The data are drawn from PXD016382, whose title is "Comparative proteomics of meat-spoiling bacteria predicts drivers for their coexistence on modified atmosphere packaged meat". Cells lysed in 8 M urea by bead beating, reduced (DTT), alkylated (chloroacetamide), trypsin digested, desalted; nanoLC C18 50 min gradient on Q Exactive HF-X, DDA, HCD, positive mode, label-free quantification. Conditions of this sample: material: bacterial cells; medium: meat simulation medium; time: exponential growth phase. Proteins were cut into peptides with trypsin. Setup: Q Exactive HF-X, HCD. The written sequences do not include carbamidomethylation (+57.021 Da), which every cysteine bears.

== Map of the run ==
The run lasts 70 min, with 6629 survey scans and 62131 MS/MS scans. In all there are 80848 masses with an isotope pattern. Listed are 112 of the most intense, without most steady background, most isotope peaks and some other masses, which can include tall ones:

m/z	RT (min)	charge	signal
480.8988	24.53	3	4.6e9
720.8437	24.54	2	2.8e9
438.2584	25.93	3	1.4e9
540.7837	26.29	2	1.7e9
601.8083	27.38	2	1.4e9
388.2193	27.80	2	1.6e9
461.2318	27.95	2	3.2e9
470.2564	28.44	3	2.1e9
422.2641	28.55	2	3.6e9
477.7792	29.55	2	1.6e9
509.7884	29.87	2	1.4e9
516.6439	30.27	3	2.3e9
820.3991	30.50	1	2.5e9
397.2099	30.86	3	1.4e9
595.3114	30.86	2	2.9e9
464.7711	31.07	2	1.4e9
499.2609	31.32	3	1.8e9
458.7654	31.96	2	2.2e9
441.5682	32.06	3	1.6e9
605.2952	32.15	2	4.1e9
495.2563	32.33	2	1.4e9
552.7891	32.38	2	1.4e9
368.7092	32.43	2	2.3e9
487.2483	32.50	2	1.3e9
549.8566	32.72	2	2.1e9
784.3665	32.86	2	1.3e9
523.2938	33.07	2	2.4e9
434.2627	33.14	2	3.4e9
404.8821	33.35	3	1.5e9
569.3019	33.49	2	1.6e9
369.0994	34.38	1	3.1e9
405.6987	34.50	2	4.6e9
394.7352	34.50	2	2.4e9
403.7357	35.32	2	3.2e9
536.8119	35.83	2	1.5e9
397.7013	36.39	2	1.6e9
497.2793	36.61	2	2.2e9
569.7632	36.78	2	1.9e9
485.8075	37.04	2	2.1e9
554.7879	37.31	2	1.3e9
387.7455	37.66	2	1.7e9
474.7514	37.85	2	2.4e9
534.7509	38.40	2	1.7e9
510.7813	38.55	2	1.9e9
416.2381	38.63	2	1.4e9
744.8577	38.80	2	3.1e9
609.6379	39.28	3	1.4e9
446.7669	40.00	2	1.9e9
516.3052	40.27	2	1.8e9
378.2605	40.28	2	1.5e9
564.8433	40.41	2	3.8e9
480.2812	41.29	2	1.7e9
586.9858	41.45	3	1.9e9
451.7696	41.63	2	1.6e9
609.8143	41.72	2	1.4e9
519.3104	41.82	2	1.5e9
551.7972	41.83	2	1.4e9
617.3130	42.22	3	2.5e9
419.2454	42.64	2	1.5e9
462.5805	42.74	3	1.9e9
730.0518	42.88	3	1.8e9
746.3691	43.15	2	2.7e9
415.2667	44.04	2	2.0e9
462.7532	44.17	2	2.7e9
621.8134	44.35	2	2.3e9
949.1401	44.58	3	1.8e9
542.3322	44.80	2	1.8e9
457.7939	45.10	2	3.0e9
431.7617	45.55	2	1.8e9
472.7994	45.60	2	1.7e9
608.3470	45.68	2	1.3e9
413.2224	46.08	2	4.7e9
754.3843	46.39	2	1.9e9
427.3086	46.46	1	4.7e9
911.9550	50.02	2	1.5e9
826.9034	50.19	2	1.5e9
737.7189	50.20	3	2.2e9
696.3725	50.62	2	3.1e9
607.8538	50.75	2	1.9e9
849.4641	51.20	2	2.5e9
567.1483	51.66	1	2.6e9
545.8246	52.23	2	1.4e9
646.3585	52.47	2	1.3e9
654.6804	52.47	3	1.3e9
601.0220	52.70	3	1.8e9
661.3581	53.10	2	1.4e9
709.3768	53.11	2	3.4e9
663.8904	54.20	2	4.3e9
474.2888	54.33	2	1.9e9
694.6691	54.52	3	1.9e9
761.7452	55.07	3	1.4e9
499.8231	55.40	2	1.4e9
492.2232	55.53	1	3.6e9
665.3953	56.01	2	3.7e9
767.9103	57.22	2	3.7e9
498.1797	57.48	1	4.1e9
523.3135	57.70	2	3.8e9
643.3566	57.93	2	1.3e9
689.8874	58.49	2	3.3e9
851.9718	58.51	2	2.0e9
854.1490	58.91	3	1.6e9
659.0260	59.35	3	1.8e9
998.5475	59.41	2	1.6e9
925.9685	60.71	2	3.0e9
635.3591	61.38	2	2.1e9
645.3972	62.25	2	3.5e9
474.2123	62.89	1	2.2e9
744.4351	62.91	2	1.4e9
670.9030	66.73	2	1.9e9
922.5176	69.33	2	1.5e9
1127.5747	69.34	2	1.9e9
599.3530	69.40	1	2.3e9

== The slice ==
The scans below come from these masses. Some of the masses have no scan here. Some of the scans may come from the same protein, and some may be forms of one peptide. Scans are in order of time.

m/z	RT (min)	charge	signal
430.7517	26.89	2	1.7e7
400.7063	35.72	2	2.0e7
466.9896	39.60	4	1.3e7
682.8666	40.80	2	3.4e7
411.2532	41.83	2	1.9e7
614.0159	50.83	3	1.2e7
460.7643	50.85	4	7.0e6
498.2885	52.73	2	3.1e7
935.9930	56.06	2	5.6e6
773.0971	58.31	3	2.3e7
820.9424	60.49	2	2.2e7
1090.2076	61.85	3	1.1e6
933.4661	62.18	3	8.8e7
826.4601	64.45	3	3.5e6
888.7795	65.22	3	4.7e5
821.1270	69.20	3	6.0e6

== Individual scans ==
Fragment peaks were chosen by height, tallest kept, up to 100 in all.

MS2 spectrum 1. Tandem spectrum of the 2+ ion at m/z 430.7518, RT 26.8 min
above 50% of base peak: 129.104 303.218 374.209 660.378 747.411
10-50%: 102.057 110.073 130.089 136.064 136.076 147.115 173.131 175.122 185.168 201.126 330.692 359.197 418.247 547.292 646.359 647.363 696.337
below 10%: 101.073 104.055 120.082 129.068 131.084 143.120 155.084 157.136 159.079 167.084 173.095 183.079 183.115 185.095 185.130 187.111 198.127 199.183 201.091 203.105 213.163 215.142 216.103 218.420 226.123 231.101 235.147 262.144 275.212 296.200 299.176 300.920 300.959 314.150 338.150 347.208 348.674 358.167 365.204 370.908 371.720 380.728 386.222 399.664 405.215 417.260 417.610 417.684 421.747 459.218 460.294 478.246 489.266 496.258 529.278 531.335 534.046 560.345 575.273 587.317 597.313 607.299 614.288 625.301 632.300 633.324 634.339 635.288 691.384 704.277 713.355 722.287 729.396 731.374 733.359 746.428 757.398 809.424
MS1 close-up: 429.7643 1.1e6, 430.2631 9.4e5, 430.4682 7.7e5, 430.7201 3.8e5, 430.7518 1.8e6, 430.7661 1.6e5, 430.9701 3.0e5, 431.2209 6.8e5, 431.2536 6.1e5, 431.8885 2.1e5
Marked peaks: 175.122 y1; 303.218 y2; 418.247 y3; 547.292 y4; 660.378 y5; 330.692 y5^2; 747.411 y6; 374.209 y6^2; 201.126 b2; 529.278 y4-18; 729.396 y6-18; 365.204 y6-18^2; 183.115 b2-18; 296.200 b3-18; 173.131 a2; 421.747 precursor-18^2; 358.167 int. IED; 102.057 imm. E
Sequence: ISIEDKR
Reliability: near certain, 99%

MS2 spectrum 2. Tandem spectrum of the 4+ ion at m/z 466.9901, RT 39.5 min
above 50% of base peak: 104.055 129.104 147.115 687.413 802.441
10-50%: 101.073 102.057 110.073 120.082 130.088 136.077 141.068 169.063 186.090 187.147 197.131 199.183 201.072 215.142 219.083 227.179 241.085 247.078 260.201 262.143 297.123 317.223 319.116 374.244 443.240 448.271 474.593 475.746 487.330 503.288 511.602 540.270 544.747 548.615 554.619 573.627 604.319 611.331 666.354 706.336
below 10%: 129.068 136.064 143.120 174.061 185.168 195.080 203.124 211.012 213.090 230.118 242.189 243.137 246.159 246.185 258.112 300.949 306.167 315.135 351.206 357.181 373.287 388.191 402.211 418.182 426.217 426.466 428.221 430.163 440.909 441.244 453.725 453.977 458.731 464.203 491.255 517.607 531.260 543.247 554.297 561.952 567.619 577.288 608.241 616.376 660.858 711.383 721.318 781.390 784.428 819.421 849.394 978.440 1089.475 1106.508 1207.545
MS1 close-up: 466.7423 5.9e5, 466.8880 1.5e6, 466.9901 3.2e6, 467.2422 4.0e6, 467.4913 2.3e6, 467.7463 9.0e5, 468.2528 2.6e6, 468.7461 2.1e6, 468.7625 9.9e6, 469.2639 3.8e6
Marked peaks: 147.115 y1; 260.201 y2; 317.223 y3; 374.244 y4; 503.288 y5; 666.354 y6; 402.211 y7^2; 475.746 y8^2; 540.270 y9^2; 604.319 y10^2; 660.858 y11^2; 440.909 y11^3; 711.383 y12^2; 474.593 y12^3; 517.607 y13^3; 315.135 b3; 129.104 y1-18; 130.088 y1-17; 242.189 y2-18; 531.260 y9-18^2; 169.063 b2-18; 297.123 b3-18; 102.057 a1; 357.181 int. EGGI; 101.073 imm. Q; 110.073 imm. H; 120.082 imm. F; 136.077 imm. Y; 441.244 y11^3 isotope
Sequence: EGQETLKEFHYEGGIK
Reliability: near certain, 99%

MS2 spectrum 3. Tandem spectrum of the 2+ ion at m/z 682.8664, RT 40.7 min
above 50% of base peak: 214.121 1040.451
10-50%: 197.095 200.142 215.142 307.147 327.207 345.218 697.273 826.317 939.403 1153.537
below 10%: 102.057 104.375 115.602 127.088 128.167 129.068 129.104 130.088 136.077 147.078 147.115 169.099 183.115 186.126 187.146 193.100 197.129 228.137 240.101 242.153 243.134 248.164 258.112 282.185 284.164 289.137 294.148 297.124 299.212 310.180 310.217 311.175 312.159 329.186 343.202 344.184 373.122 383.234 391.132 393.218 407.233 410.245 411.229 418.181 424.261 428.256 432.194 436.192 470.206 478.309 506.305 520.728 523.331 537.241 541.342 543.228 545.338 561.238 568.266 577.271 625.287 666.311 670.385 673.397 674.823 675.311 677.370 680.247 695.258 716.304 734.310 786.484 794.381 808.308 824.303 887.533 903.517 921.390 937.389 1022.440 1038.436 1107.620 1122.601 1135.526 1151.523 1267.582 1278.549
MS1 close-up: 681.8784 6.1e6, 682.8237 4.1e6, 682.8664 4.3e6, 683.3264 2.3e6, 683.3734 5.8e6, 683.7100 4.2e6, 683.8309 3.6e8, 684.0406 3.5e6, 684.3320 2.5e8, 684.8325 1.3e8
Marked peaks: 147.115 y1; 248.164 y2; 345.218 y3; 545.338 y5; 673.397 y6; 786.484 y7; 887.533 y8; 1107.620 y10; 258.112 b2; 129.104 y1-18; 130.088 y1-17; 327.207 y3-18; 240.101 b2-18; 297.124 b3-18; 561.238 b5-18; 675.311 b6-17; 102.057 a1; 136.077 imm. Y
Sequence: EQGYTIQSIPTK
Reliability: very likely, 90%
Likely also present: VNITLECTECK, charge 2, m/z 683.83; its peaks: 214.121 b2; 307.147 y2; 428.256 b4; 436.192 y3; 537.241 y4; 541.342 b5; 670.385 b6; 697.273 y5; 826.317 y6; 939.403 y7; 1040.451 y8; 1153.537 y9; 1267.582 y10

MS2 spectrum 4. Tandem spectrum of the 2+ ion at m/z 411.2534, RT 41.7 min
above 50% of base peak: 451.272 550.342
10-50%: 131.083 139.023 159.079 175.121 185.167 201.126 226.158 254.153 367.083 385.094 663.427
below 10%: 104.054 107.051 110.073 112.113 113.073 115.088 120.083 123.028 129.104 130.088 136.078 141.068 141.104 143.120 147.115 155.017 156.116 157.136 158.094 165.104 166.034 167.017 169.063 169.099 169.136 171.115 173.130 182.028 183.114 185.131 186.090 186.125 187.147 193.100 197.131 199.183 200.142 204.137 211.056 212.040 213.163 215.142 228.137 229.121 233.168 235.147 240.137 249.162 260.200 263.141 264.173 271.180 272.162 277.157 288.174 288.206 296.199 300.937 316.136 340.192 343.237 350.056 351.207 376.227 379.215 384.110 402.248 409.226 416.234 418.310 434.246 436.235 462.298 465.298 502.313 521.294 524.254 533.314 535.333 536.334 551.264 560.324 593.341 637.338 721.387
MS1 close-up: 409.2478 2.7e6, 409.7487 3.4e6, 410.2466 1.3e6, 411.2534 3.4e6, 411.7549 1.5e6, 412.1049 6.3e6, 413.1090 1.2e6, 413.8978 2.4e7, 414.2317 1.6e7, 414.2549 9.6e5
Marked peaks: 175.121 y1; 288.206 y2; 451.272 y3; 550.342 y4; 663.427 y5; 159.079 b2; 272.162 b3; 158.094 y1-17; 271.180 y2-17; 434.246 y3-17; 533.314 y4-17; 141.068 b2-18; 254.153 b3-18; 131.083 a2; 402.248 precursor-18^2; 185.167 int. IV-28; 187.147 int. TI-28; 197.131 int. TI-18; 213.163 int. IV; 215.142 int. TI; 235.147 int. VY-28; 249.162 int. YL-28; 263.141 int. VY; 277.157 int. YL; 376.227 int. IVY; 136.078 imm. Y
Sequence: GTIVYLR
Reliability: likely, 80%

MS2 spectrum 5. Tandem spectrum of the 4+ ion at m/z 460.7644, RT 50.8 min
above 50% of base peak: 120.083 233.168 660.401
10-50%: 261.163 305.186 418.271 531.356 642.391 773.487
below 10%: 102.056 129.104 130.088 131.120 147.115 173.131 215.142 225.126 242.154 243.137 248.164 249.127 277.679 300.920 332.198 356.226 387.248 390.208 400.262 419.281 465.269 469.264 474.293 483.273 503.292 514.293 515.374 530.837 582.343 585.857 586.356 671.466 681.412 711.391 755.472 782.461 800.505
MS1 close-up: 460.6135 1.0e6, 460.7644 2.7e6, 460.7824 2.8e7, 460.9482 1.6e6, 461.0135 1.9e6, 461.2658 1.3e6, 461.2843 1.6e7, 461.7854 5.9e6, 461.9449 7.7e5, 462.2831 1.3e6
Marked peaks: 147.115 y1; 332.198 y4; 681.412 y7; 782.461 y8; 465.269 y9^2; 483.273 b5; 582.343 b6; 711.391 b7; 129.104 y1-18; 130.088 y1-17; 102.056 imm. E; 120.083 imm. F
Sequence: TGRPAVETVFTVLHAGGK
Reliability: very likely, 90%
Likely also present: FLEIIGTK, charge 2, m/z 460.78; its peaks: 248.164 y2; 261.163 b2; 305.186 y3; 390.208 b3; 418.271 y4; 503.292 b4; 531.356 y5; 660.401 y6; 773.487 y7

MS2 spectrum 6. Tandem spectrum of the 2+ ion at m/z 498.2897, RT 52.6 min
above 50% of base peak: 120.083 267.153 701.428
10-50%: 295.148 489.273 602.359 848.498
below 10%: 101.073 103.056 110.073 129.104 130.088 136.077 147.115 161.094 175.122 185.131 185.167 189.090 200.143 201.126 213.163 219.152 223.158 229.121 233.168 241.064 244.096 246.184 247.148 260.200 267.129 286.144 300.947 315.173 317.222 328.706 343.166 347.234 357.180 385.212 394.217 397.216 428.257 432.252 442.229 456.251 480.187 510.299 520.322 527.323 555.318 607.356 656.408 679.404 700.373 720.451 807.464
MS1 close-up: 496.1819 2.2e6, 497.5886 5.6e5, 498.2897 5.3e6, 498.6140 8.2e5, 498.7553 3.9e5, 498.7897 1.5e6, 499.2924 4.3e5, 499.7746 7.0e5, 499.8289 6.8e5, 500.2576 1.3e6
Marked peaks: 147.115 y1; 246.184 y2; 317.222 y3; 432.252 y4; 489.273 y5; 602.359 y6; 701.428 y7; 848.498 y8; 295.148 b2; 394.217 b3; 129.104 y1-18; 130.088 y1-17; 267.153 a2; 185.167 int. VI-28; 213.163 int. VI; 219.152 int. FV-28; 244.096 int. GDA; 247.148 int. FV; 286.144 int. IGD; 343.166 int. GDAV; 357.180 int. IGDA; 385.212 int. VIGD; 120.083 imm. F
Sequence: FFVIGDAVK
Reliability: near certain, 99%

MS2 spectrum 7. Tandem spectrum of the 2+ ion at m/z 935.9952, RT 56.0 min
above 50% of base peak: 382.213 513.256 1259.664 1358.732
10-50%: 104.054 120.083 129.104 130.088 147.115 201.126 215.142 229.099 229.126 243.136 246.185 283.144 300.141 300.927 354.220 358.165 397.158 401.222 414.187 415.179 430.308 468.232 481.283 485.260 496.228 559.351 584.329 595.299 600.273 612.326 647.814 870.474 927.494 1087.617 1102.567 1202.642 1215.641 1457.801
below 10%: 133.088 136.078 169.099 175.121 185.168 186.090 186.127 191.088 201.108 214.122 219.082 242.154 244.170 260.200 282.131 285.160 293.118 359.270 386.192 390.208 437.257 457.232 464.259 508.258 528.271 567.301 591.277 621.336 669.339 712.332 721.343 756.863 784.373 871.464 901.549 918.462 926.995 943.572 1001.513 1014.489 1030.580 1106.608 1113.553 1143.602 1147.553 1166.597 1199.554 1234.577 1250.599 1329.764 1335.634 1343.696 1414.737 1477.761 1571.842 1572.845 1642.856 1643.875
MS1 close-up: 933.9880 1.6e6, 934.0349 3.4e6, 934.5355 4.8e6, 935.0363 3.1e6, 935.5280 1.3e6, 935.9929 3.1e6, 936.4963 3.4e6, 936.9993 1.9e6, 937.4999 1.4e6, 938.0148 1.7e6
Marked peaks: 147.115 y1; 246.185 y2; 359.270 y3; 430.308 y4; 559.351 y5; 901.549 y8; 1030.580 y9; 1087.617 y10; 1202.642 y11; 1259.664 y12; 1358.732 y13; 1457.801 y14; 1571.842 y15; 870.474 y17^2; 300.141 b3; 414.187 b4; 513.256 b5; 612.326 b6; 784.373 b8; 1199.554 b12; 129.104 y1-18; 130.088 y1-17; 621.336 y12-18^2; 282.131 b3-18; 397.158 b4-17; 496.228 b5-17; 595.299 b6-17; 201.108 a2; 386.192 a4; 485.260 a5; 584.329 a6; 926.995 precursor-18^2; 169.099 int. PA; 186.090 int. AN; 186.127 int. NV-28; 214.122 int. NV; 215.142 int. TI; 243.136 int. IE; 283.144 int. PAN; 285.160 int. ANV; 382.213 int. PANV; 481.283 int. PANVV; 104.054 imm. M; 927.494 precursor-18^2 isotope; 1572.845 y15 isotope
Sequence: MPANVVGN(deam)GEQTIEALVK
Reliability: near certain, 99%

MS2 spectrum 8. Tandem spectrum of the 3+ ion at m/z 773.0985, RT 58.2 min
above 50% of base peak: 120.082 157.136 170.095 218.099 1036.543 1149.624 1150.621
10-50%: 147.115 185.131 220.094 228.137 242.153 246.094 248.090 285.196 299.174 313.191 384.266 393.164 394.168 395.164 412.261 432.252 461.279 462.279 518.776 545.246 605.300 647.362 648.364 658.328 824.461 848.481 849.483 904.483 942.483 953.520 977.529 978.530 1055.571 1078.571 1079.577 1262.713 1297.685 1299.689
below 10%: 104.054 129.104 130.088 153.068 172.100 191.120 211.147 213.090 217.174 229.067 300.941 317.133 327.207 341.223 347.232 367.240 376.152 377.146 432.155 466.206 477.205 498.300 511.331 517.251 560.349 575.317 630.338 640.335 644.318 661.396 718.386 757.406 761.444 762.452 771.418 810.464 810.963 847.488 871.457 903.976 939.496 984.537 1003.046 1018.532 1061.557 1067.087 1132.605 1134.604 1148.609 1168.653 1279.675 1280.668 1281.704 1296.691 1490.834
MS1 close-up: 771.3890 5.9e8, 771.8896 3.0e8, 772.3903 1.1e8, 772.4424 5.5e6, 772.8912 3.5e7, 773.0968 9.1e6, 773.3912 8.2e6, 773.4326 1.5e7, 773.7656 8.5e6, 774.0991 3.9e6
Marked peaks: 147.115 y1; 432.252 y4; 560.349 y5; 661.396 y6; 824.461 y7; 939.496 y8; 1036.543 y9; 518.776 y9^2; 1149.624 y10; 575.317 y10^2; 1262.713 y11; 1490.834 y13; 903.976 y16^2; 953.520 y17^2; 1003.046 y18^2; 1067.087 y20^2; 185.131 b2; 242.153 b3; 313.191 b4; 412.261 b5; 511.331 b6; 942.483 b10; 1055.571 b11; 1168.653 b12; 129.104 y1-18; 130.088 y1-17; 1018.532 y9-18; 1132.605 y10-17; 157.136 a2; 285.196 a4; 384.266 a5; 228.137 int. GAV; 317.133 int. VCG; 327.207 int. TKP; 341.223 int. LGAV; 376.152 int. PDY; 477.205 int. PDYT; 605.300 int. PDYTK; 904.483 y16^2 isotope; 1150.621 y10 isotope
Sequence: ALGAVVCGVDLIIPDYTKPSTK
Reliability: near certain, 99%

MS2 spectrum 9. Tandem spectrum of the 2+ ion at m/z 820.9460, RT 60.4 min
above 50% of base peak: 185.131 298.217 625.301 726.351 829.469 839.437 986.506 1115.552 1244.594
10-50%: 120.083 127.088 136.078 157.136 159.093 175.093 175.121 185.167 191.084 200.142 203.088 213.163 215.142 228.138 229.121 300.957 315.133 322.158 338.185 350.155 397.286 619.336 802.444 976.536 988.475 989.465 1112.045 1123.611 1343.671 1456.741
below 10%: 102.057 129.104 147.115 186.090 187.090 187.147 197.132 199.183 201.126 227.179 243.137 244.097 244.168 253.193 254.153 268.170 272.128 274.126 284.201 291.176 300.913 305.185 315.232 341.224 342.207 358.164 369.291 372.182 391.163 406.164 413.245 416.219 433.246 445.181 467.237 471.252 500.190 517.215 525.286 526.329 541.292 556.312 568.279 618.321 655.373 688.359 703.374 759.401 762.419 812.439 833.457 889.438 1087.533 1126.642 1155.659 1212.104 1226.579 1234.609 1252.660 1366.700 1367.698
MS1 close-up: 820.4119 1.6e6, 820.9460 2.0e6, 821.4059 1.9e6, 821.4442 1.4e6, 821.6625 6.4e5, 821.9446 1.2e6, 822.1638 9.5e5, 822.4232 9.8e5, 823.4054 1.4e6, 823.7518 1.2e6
Marked peaks: 175.121 y1; 338.185 y2; 568.279 y4; 625.301 y5; 726.351 y6; 839.437 y7; 986.506 y8; 1115.552 y9; 1244.594 y10; 1343.671 y11; 1456.741 y12; 185.131 b2; 298.217 b3; 397.286 b4; 526.329 b5; 655.373 b6; 802.444 b7; 1226.579 y10-18; 157.136 a2; 369.291 a4; 185.167 int. LV-28; 187.147 int. IT-28; 197.132 int. IT-18; 199.183 int. IL-28; 201.126 int. VE-28; 213.163 int. LV; 215.142 int. IT; 227.179 int. IL; 229.121 int. VE; 342.207 int. LVE; 358.164 int. VEE; 406.164 int. EEF; 471.252 int. LVEE; 102.057 imm. E; 120.083 imm. F; 136.078 imm. Y
Sequence: AILVEEFITGTEYR
Reliability: near certain, 99%

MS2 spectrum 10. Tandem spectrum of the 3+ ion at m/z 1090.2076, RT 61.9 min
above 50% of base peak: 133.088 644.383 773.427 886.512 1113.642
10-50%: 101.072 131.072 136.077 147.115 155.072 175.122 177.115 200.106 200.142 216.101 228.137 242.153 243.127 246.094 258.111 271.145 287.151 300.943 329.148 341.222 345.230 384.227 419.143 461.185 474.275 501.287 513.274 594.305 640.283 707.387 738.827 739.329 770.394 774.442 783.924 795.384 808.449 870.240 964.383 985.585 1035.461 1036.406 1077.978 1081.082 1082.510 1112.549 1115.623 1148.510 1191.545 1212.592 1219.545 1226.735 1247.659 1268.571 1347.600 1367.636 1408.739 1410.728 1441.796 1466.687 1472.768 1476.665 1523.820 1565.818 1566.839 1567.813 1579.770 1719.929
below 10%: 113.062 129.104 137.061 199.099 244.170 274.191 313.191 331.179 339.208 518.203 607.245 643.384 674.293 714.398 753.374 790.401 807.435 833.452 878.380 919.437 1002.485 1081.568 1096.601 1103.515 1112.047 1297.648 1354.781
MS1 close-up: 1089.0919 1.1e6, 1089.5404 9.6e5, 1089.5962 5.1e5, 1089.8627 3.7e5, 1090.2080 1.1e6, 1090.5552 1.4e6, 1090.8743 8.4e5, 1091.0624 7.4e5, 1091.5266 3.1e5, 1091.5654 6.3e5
Marked peaks: 175.122 y1; 274.191 y2; 345.230 y3; 474.275 y4; 644.383 y6; 773.427 y7; 886.512 y8; 985.585 y9; 1113.642 y10; 1226.735 y11; 1354.781 y12; 1410.728 y25^2; 964.383 b8; 1148.510 b10; 1219.545 b11; 1347.600 b12; 738.827 b13^2; 1191.545 a11; 313.191 int. LAQ; 329.148 int. AQE; 341.222 int. IQV; 384.227 int. ALAQ; 101.072 imm. Q; 136.077 imm. Y; 739.329 b13^2 isotope
Sequence: SEETRDMDALAQEYDASQIQVLEGLEAVR selected as M+2
Reliability: very likely, 95%

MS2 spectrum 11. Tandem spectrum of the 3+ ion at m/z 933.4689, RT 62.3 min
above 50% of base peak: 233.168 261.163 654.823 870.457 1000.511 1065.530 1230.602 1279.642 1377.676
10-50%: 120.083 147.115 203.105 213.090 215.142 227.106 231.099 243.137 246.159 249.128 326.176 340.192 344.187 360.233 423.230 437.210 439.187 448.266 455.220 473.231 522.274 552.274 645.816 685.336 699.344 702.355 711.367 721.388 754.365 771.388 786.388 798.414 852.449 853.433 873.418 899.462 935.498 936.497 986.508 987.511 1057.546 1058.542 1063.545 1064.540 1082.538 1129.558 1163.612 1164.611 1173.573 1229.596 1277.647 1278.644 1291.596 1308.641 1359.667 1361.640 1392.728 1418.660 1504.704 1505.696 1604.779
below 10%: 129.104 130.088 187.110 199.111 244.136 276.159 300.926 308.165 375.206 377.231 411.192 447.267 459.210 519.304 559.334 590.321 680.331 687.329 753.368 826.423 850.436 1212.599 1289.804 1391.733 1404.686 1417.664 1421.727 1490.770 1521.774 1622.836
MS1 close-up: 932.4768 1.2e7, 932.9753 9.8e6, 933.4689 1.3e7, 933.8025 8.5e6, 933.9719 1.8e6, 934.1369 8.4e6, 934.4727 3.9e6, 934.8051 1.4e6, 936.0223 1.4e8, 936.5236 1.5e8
Marked peaks: 147.115 y1; 276.159 y2; 423.230 y3; 552.274 y4; 699.344 y5; 798.414 y6; 899.462 y7; 1000.511 y8; 1129.558 y9; 1230.602 y10; 1377.676 y11; 1490.770 y12; 771.388 b7; 870.457 b8; 1082.538 b10; 1308.641 b12; 654.823 b12^2; 1421.727 b13; 711.367 b13^2; 129.104 y1-18; 130.088 y1-17; 1212.599 y10-18; 1359.667 y11-18; 680.331 y11-18^2; 754.365 b7-17; 852.449 b8-18; 853.433 b8-17; 1064.540 b10-18; 645.816 b12-18^2; 1404.686 b13-17; 702.355 b13-18^2; 826.423 b15-18^2; 199.111 int. PE-28; 203.105 int. TT; 213.090 int. PD; 227.106 int. PE; 231.099 int. TE; 233.168 int. IF-28; 249.128 int. FT; 261.163 int. IF; 340.192 int. PEI; 439.187 int. PDPE; 455.220 int. DPEI; 120.083 imm. F
Sequence: QGTTVHFVPDPEIFTETTVFEFEK
Reliability: near certain, 99%
Likely also present: EITEIDVENVMAAAMVK, charge 2, m/z 931.98; its peaks: 243.137 b2; 344.187 b3; 448.266 y4; 473.231 b4; 519.304 y5; 721.388 y7; 1063.545 y10; 1277.647 y12

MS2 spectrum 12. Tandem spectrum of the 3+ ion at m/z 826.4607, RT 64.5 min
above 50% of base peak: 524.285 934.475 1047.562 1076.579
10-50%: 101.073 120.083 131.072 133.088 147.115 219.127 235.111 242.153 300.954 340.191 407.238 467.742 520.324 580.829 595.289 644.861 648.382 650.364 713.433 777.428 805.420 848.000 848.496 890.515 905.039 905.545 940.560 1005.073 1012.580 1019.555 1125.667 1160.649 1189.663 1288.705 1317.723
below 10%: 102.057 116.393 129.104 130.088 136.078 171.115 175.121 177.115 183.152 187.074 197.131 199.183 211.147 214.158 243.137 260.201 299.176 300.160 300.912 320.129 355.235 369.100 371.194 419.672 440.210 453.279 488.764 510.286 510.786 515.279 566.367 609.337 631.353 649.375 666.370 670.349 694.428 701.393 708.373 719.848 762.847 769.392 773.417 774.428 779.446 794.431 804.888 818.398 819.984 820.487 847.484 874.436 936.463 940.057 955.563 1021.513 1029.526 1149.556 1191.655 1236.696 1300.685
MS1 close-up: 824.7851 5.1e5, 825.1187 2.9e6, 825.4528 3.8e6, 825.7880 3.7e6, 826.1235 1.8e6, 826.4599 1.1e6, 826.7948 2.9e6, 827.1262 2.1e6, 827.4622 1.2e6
Marked peaks: 147.115 y1; 260.201 y2; 407.238 y3; 520.324 y4; 648.382 y5; 777.428 y6; 890.515 y7; 1019.555 y8; 510.286 y8^2; 1076.579 y9; 1189.663 y10; 1317.723 y11; 595.289 b6; 805.420 b8; 934.475 b9; 467.742 b9^2; 1047.562 b10; 524.285 b10^2; 1160.649 b11; 580.829 b11^2; 1288.705 b12; 644.861 b12^2; 701.393 b13^2; 794.431 b15^2; 129.104 y1-18; 130.088 y1-17; 631.353 y5-17; 713.433 y6-64; 955.563 y8-64; 1012.580 y9-64; 1125.667 y10-64; 1300.685 y11-17; 650.364 y11-18^2; 515.279 b10-18^2; 171.115 int. LG; 183.152 int. PL-28; 187.074 int. GE; 211.147 int. PL; 214.158 int. IQ-28; 242.153 int. IQ; 243.137 int. LE; 299.176 int. QLG; 300.160 int. LGE; 340.191 int. PLE; 371.194 int. IEQ; 453.279 int. PLEL; 101.073 imm. Q; 102.057 imm. E; 510.786 y8^2 isotope
Sequence: GTDHLAPLELIQLGEIEQLM(ox)LK
Reliability: near certain, 99%

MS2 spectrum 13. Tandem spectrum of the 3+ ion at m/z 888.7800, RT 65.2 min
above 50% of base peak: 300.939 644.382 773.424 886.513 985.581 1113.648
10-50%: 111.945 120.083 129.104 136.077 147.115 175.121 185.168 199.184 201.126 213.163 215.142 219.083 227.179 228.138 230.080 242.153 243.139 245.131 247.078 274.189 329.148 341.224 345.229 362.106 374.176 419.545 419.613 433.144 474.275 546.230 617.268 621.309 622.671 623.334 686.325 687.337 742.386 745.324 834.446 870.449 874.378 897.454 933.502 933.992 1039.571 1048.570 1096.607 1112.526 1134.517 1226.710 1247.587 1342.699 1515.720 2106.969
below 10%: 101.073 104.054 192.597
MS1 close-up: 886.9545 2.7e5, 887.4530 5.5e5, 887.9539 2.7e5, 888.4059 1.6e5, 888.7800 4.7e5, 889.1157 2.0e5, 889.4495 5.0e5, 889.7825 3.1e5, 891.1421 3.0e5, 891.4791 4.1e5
Marked peaks: 175.121 y1; 274.189 y2; 345.229 y3; 474.275 y4; 644.382 y6; 773.424 y7; 886.513 y8; 985.581 y9; 1113.648 y10; 1226.710 y11; 247.078 b2; 362.106 b3; 433.144 b4; 546.230 b5; 617.268 b6; 745.324 b7; 874.378 b8; 1096.607 y10-17; 219.083 a2; 185.168 int. VL-28; 213.163 int. VL; 215.142 int. LE-28; 228.138 int. QV; 242.153 int. QI; 243.139 int. LE; 329.148 int. AQE; 341.224 int. IQV; 101.073 imm. Q; 104.054 imm. M; 136.077 imm. Y
Sequence: DMDALAQEYDASQIQVLEGLEAVR
Reliability: near certain, 99%

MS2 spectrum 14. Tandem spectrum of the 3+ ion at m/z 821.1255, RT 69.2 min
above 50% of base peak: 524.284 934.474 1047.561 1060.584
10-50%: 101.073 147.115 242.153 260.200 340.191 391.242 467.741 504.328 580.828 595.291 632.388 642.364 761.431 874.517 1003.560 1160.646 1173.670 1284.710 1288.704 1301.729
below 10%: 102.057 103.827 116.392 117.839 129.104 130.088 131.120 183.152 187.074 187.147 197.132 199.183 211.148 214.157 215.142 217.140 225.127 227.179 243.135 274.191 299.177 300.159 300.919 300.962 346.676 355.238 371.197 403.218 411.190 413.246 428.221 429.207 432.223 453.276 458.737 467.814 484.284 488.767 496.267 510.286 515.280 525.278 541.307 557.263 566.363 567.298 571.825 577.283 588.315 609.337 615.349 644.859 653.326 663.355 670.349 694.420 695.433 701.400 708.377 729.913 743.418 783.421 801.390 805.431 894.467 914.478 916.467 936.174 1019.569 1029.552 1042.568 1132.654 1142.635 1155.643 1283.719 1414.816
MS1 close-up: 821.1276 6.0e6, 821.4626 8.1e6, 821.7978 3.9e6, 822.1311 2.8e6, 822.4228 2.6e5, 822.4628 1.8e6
Against scan 12, this peptide measures about 16.01 Da lighter. Recurring here: that scan's b10^2, b11, b11^2, b12, b12^2, b13^2, y1 and y2. Moved by the same mass: that scan's y3 to 391.242, y4 to 504.328, y5 to 632.388, y6 to 761.431, y7 to 874.517.
Marked peaks: 147.115 y1; 260.200 y2; 391.242 y3; 504.328 y4; 632.388 y5; 761.431 y6; 874.517 y7; 1003.560 y8; 1060.584 y9; 1173.670 y10; 1301.729 y11; 1414.816 y12; 595.291 b6; 346.676 b7^2; 805.431 b8; 403.218 b8^2; 934.474 b9; 467.741 b9^2; 1047.561 b10; 524.284 b10^2; 1160.646 b11; 580.828 b11^2; 1288.704 b12; 644.859 b12^2; 701.400 b13^2; 729.913 b14^2; 129.104 y1-18; 130.088 y1-17; 743.418 y6-18; 1042.568 y9-18; 1283.719 y11-18; 1284.710 y11-17; 642.364 y11-18^2; 577.283 b6-18; 916.467 b9-18; 458.737 b9-18^2; 1029.552 b10-18; 515.280 b10-18^2; 1142.635 b11-18; 571.825 b11-18^2; 567.298 a6; 1019.569 a10; 1132.654 a11; 183.152 int. PL-28; 187.074 int. GE; 199.183 int. LI-28; 211.148 int. PL; 214.157 int. IQ-28; 215.142 int. LE-28; 225.127 int. LE-18; 227.179 int. LI; 242.153 int. IQ; 243.135 int. LE; 299.177 int. QLG; 300.159 int. LGE; 340.191 int. PLE; 355.238 int. LIQ; 371.197 int. IEQ; 413.246 int. LGEI; 428.221 int. QLGE; 453.276 int. PLEL; 484.284 int. ELIQ; 566.363 int. PLELI; 694.420 int. PLELIQ; 101.073 imm. Q; 102.057 imm. E
Sequence: GTDHLAPLELIQLGEIEQLMLK
Reliability: near certain, 99%

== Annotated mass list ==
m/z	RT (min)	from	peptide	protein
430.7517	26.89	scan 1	ISIEDKR	gyrB
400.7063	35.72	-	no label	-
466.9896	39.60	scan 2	EGQETLKEFHYEGGIK	gyrB
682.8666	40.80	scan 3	EQGYTIQSIPTK	gshAB
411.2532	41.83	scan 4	GTIVYLR (uncertain)	gshAB, if the peptide is right
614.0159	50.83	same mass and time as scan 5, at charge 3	TGRPAVETVFTVLHAGGK	gyrB
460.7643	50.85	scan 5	TGRPAVETVFTVLHAGGK	gyrB
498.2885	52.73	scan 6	FFVIGDAVK	gshAB
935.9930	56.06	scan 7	MPANVVGN(deam)GEQTIEALVK	gshAB
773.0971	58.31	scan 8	ALGAVVCGVDLIIPDYTKPSTK	gshAB
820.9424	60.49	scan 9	AILVEEFITGTEYR	gshAB
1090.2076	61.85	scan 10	SEETRDMDALAQEYDASQIQVLEGLEAVR selected as M+2	gyrB
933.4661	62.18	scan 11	QGTTVHFVPDPEIFTETTVFEFEK	gyrB
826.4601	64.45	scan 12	GTDHLAPLELIQLGEIEQLM(ox)LK	gshAB
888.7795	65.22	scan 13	DMDALAQEYDASQIQVLEGLEAVR	gyrB
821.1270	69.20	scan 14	GTDHLAPLELIQLGEIEQLMLK	gshAB

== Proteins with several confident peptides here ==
- Scans 1, 2, 5, 10, 11 and 13: 6 peptides of DNA gyrase subunit B (gyrB, A0AAW9K592). These scans cover residues 2-30, 95-112, 172-195 and 212-234 of its 645 residues.
- Scans 3, 6, 7, 8, 9, 12 and 14: 6 peptides of Glutathione biosynthesis bifunctional protein GshAB (gshAB, A0AAW9KDN7). These scans cover residues 566-588, 594-611, 620-653 and 692-713 of its 758 residues. Scan 4 may belong here too.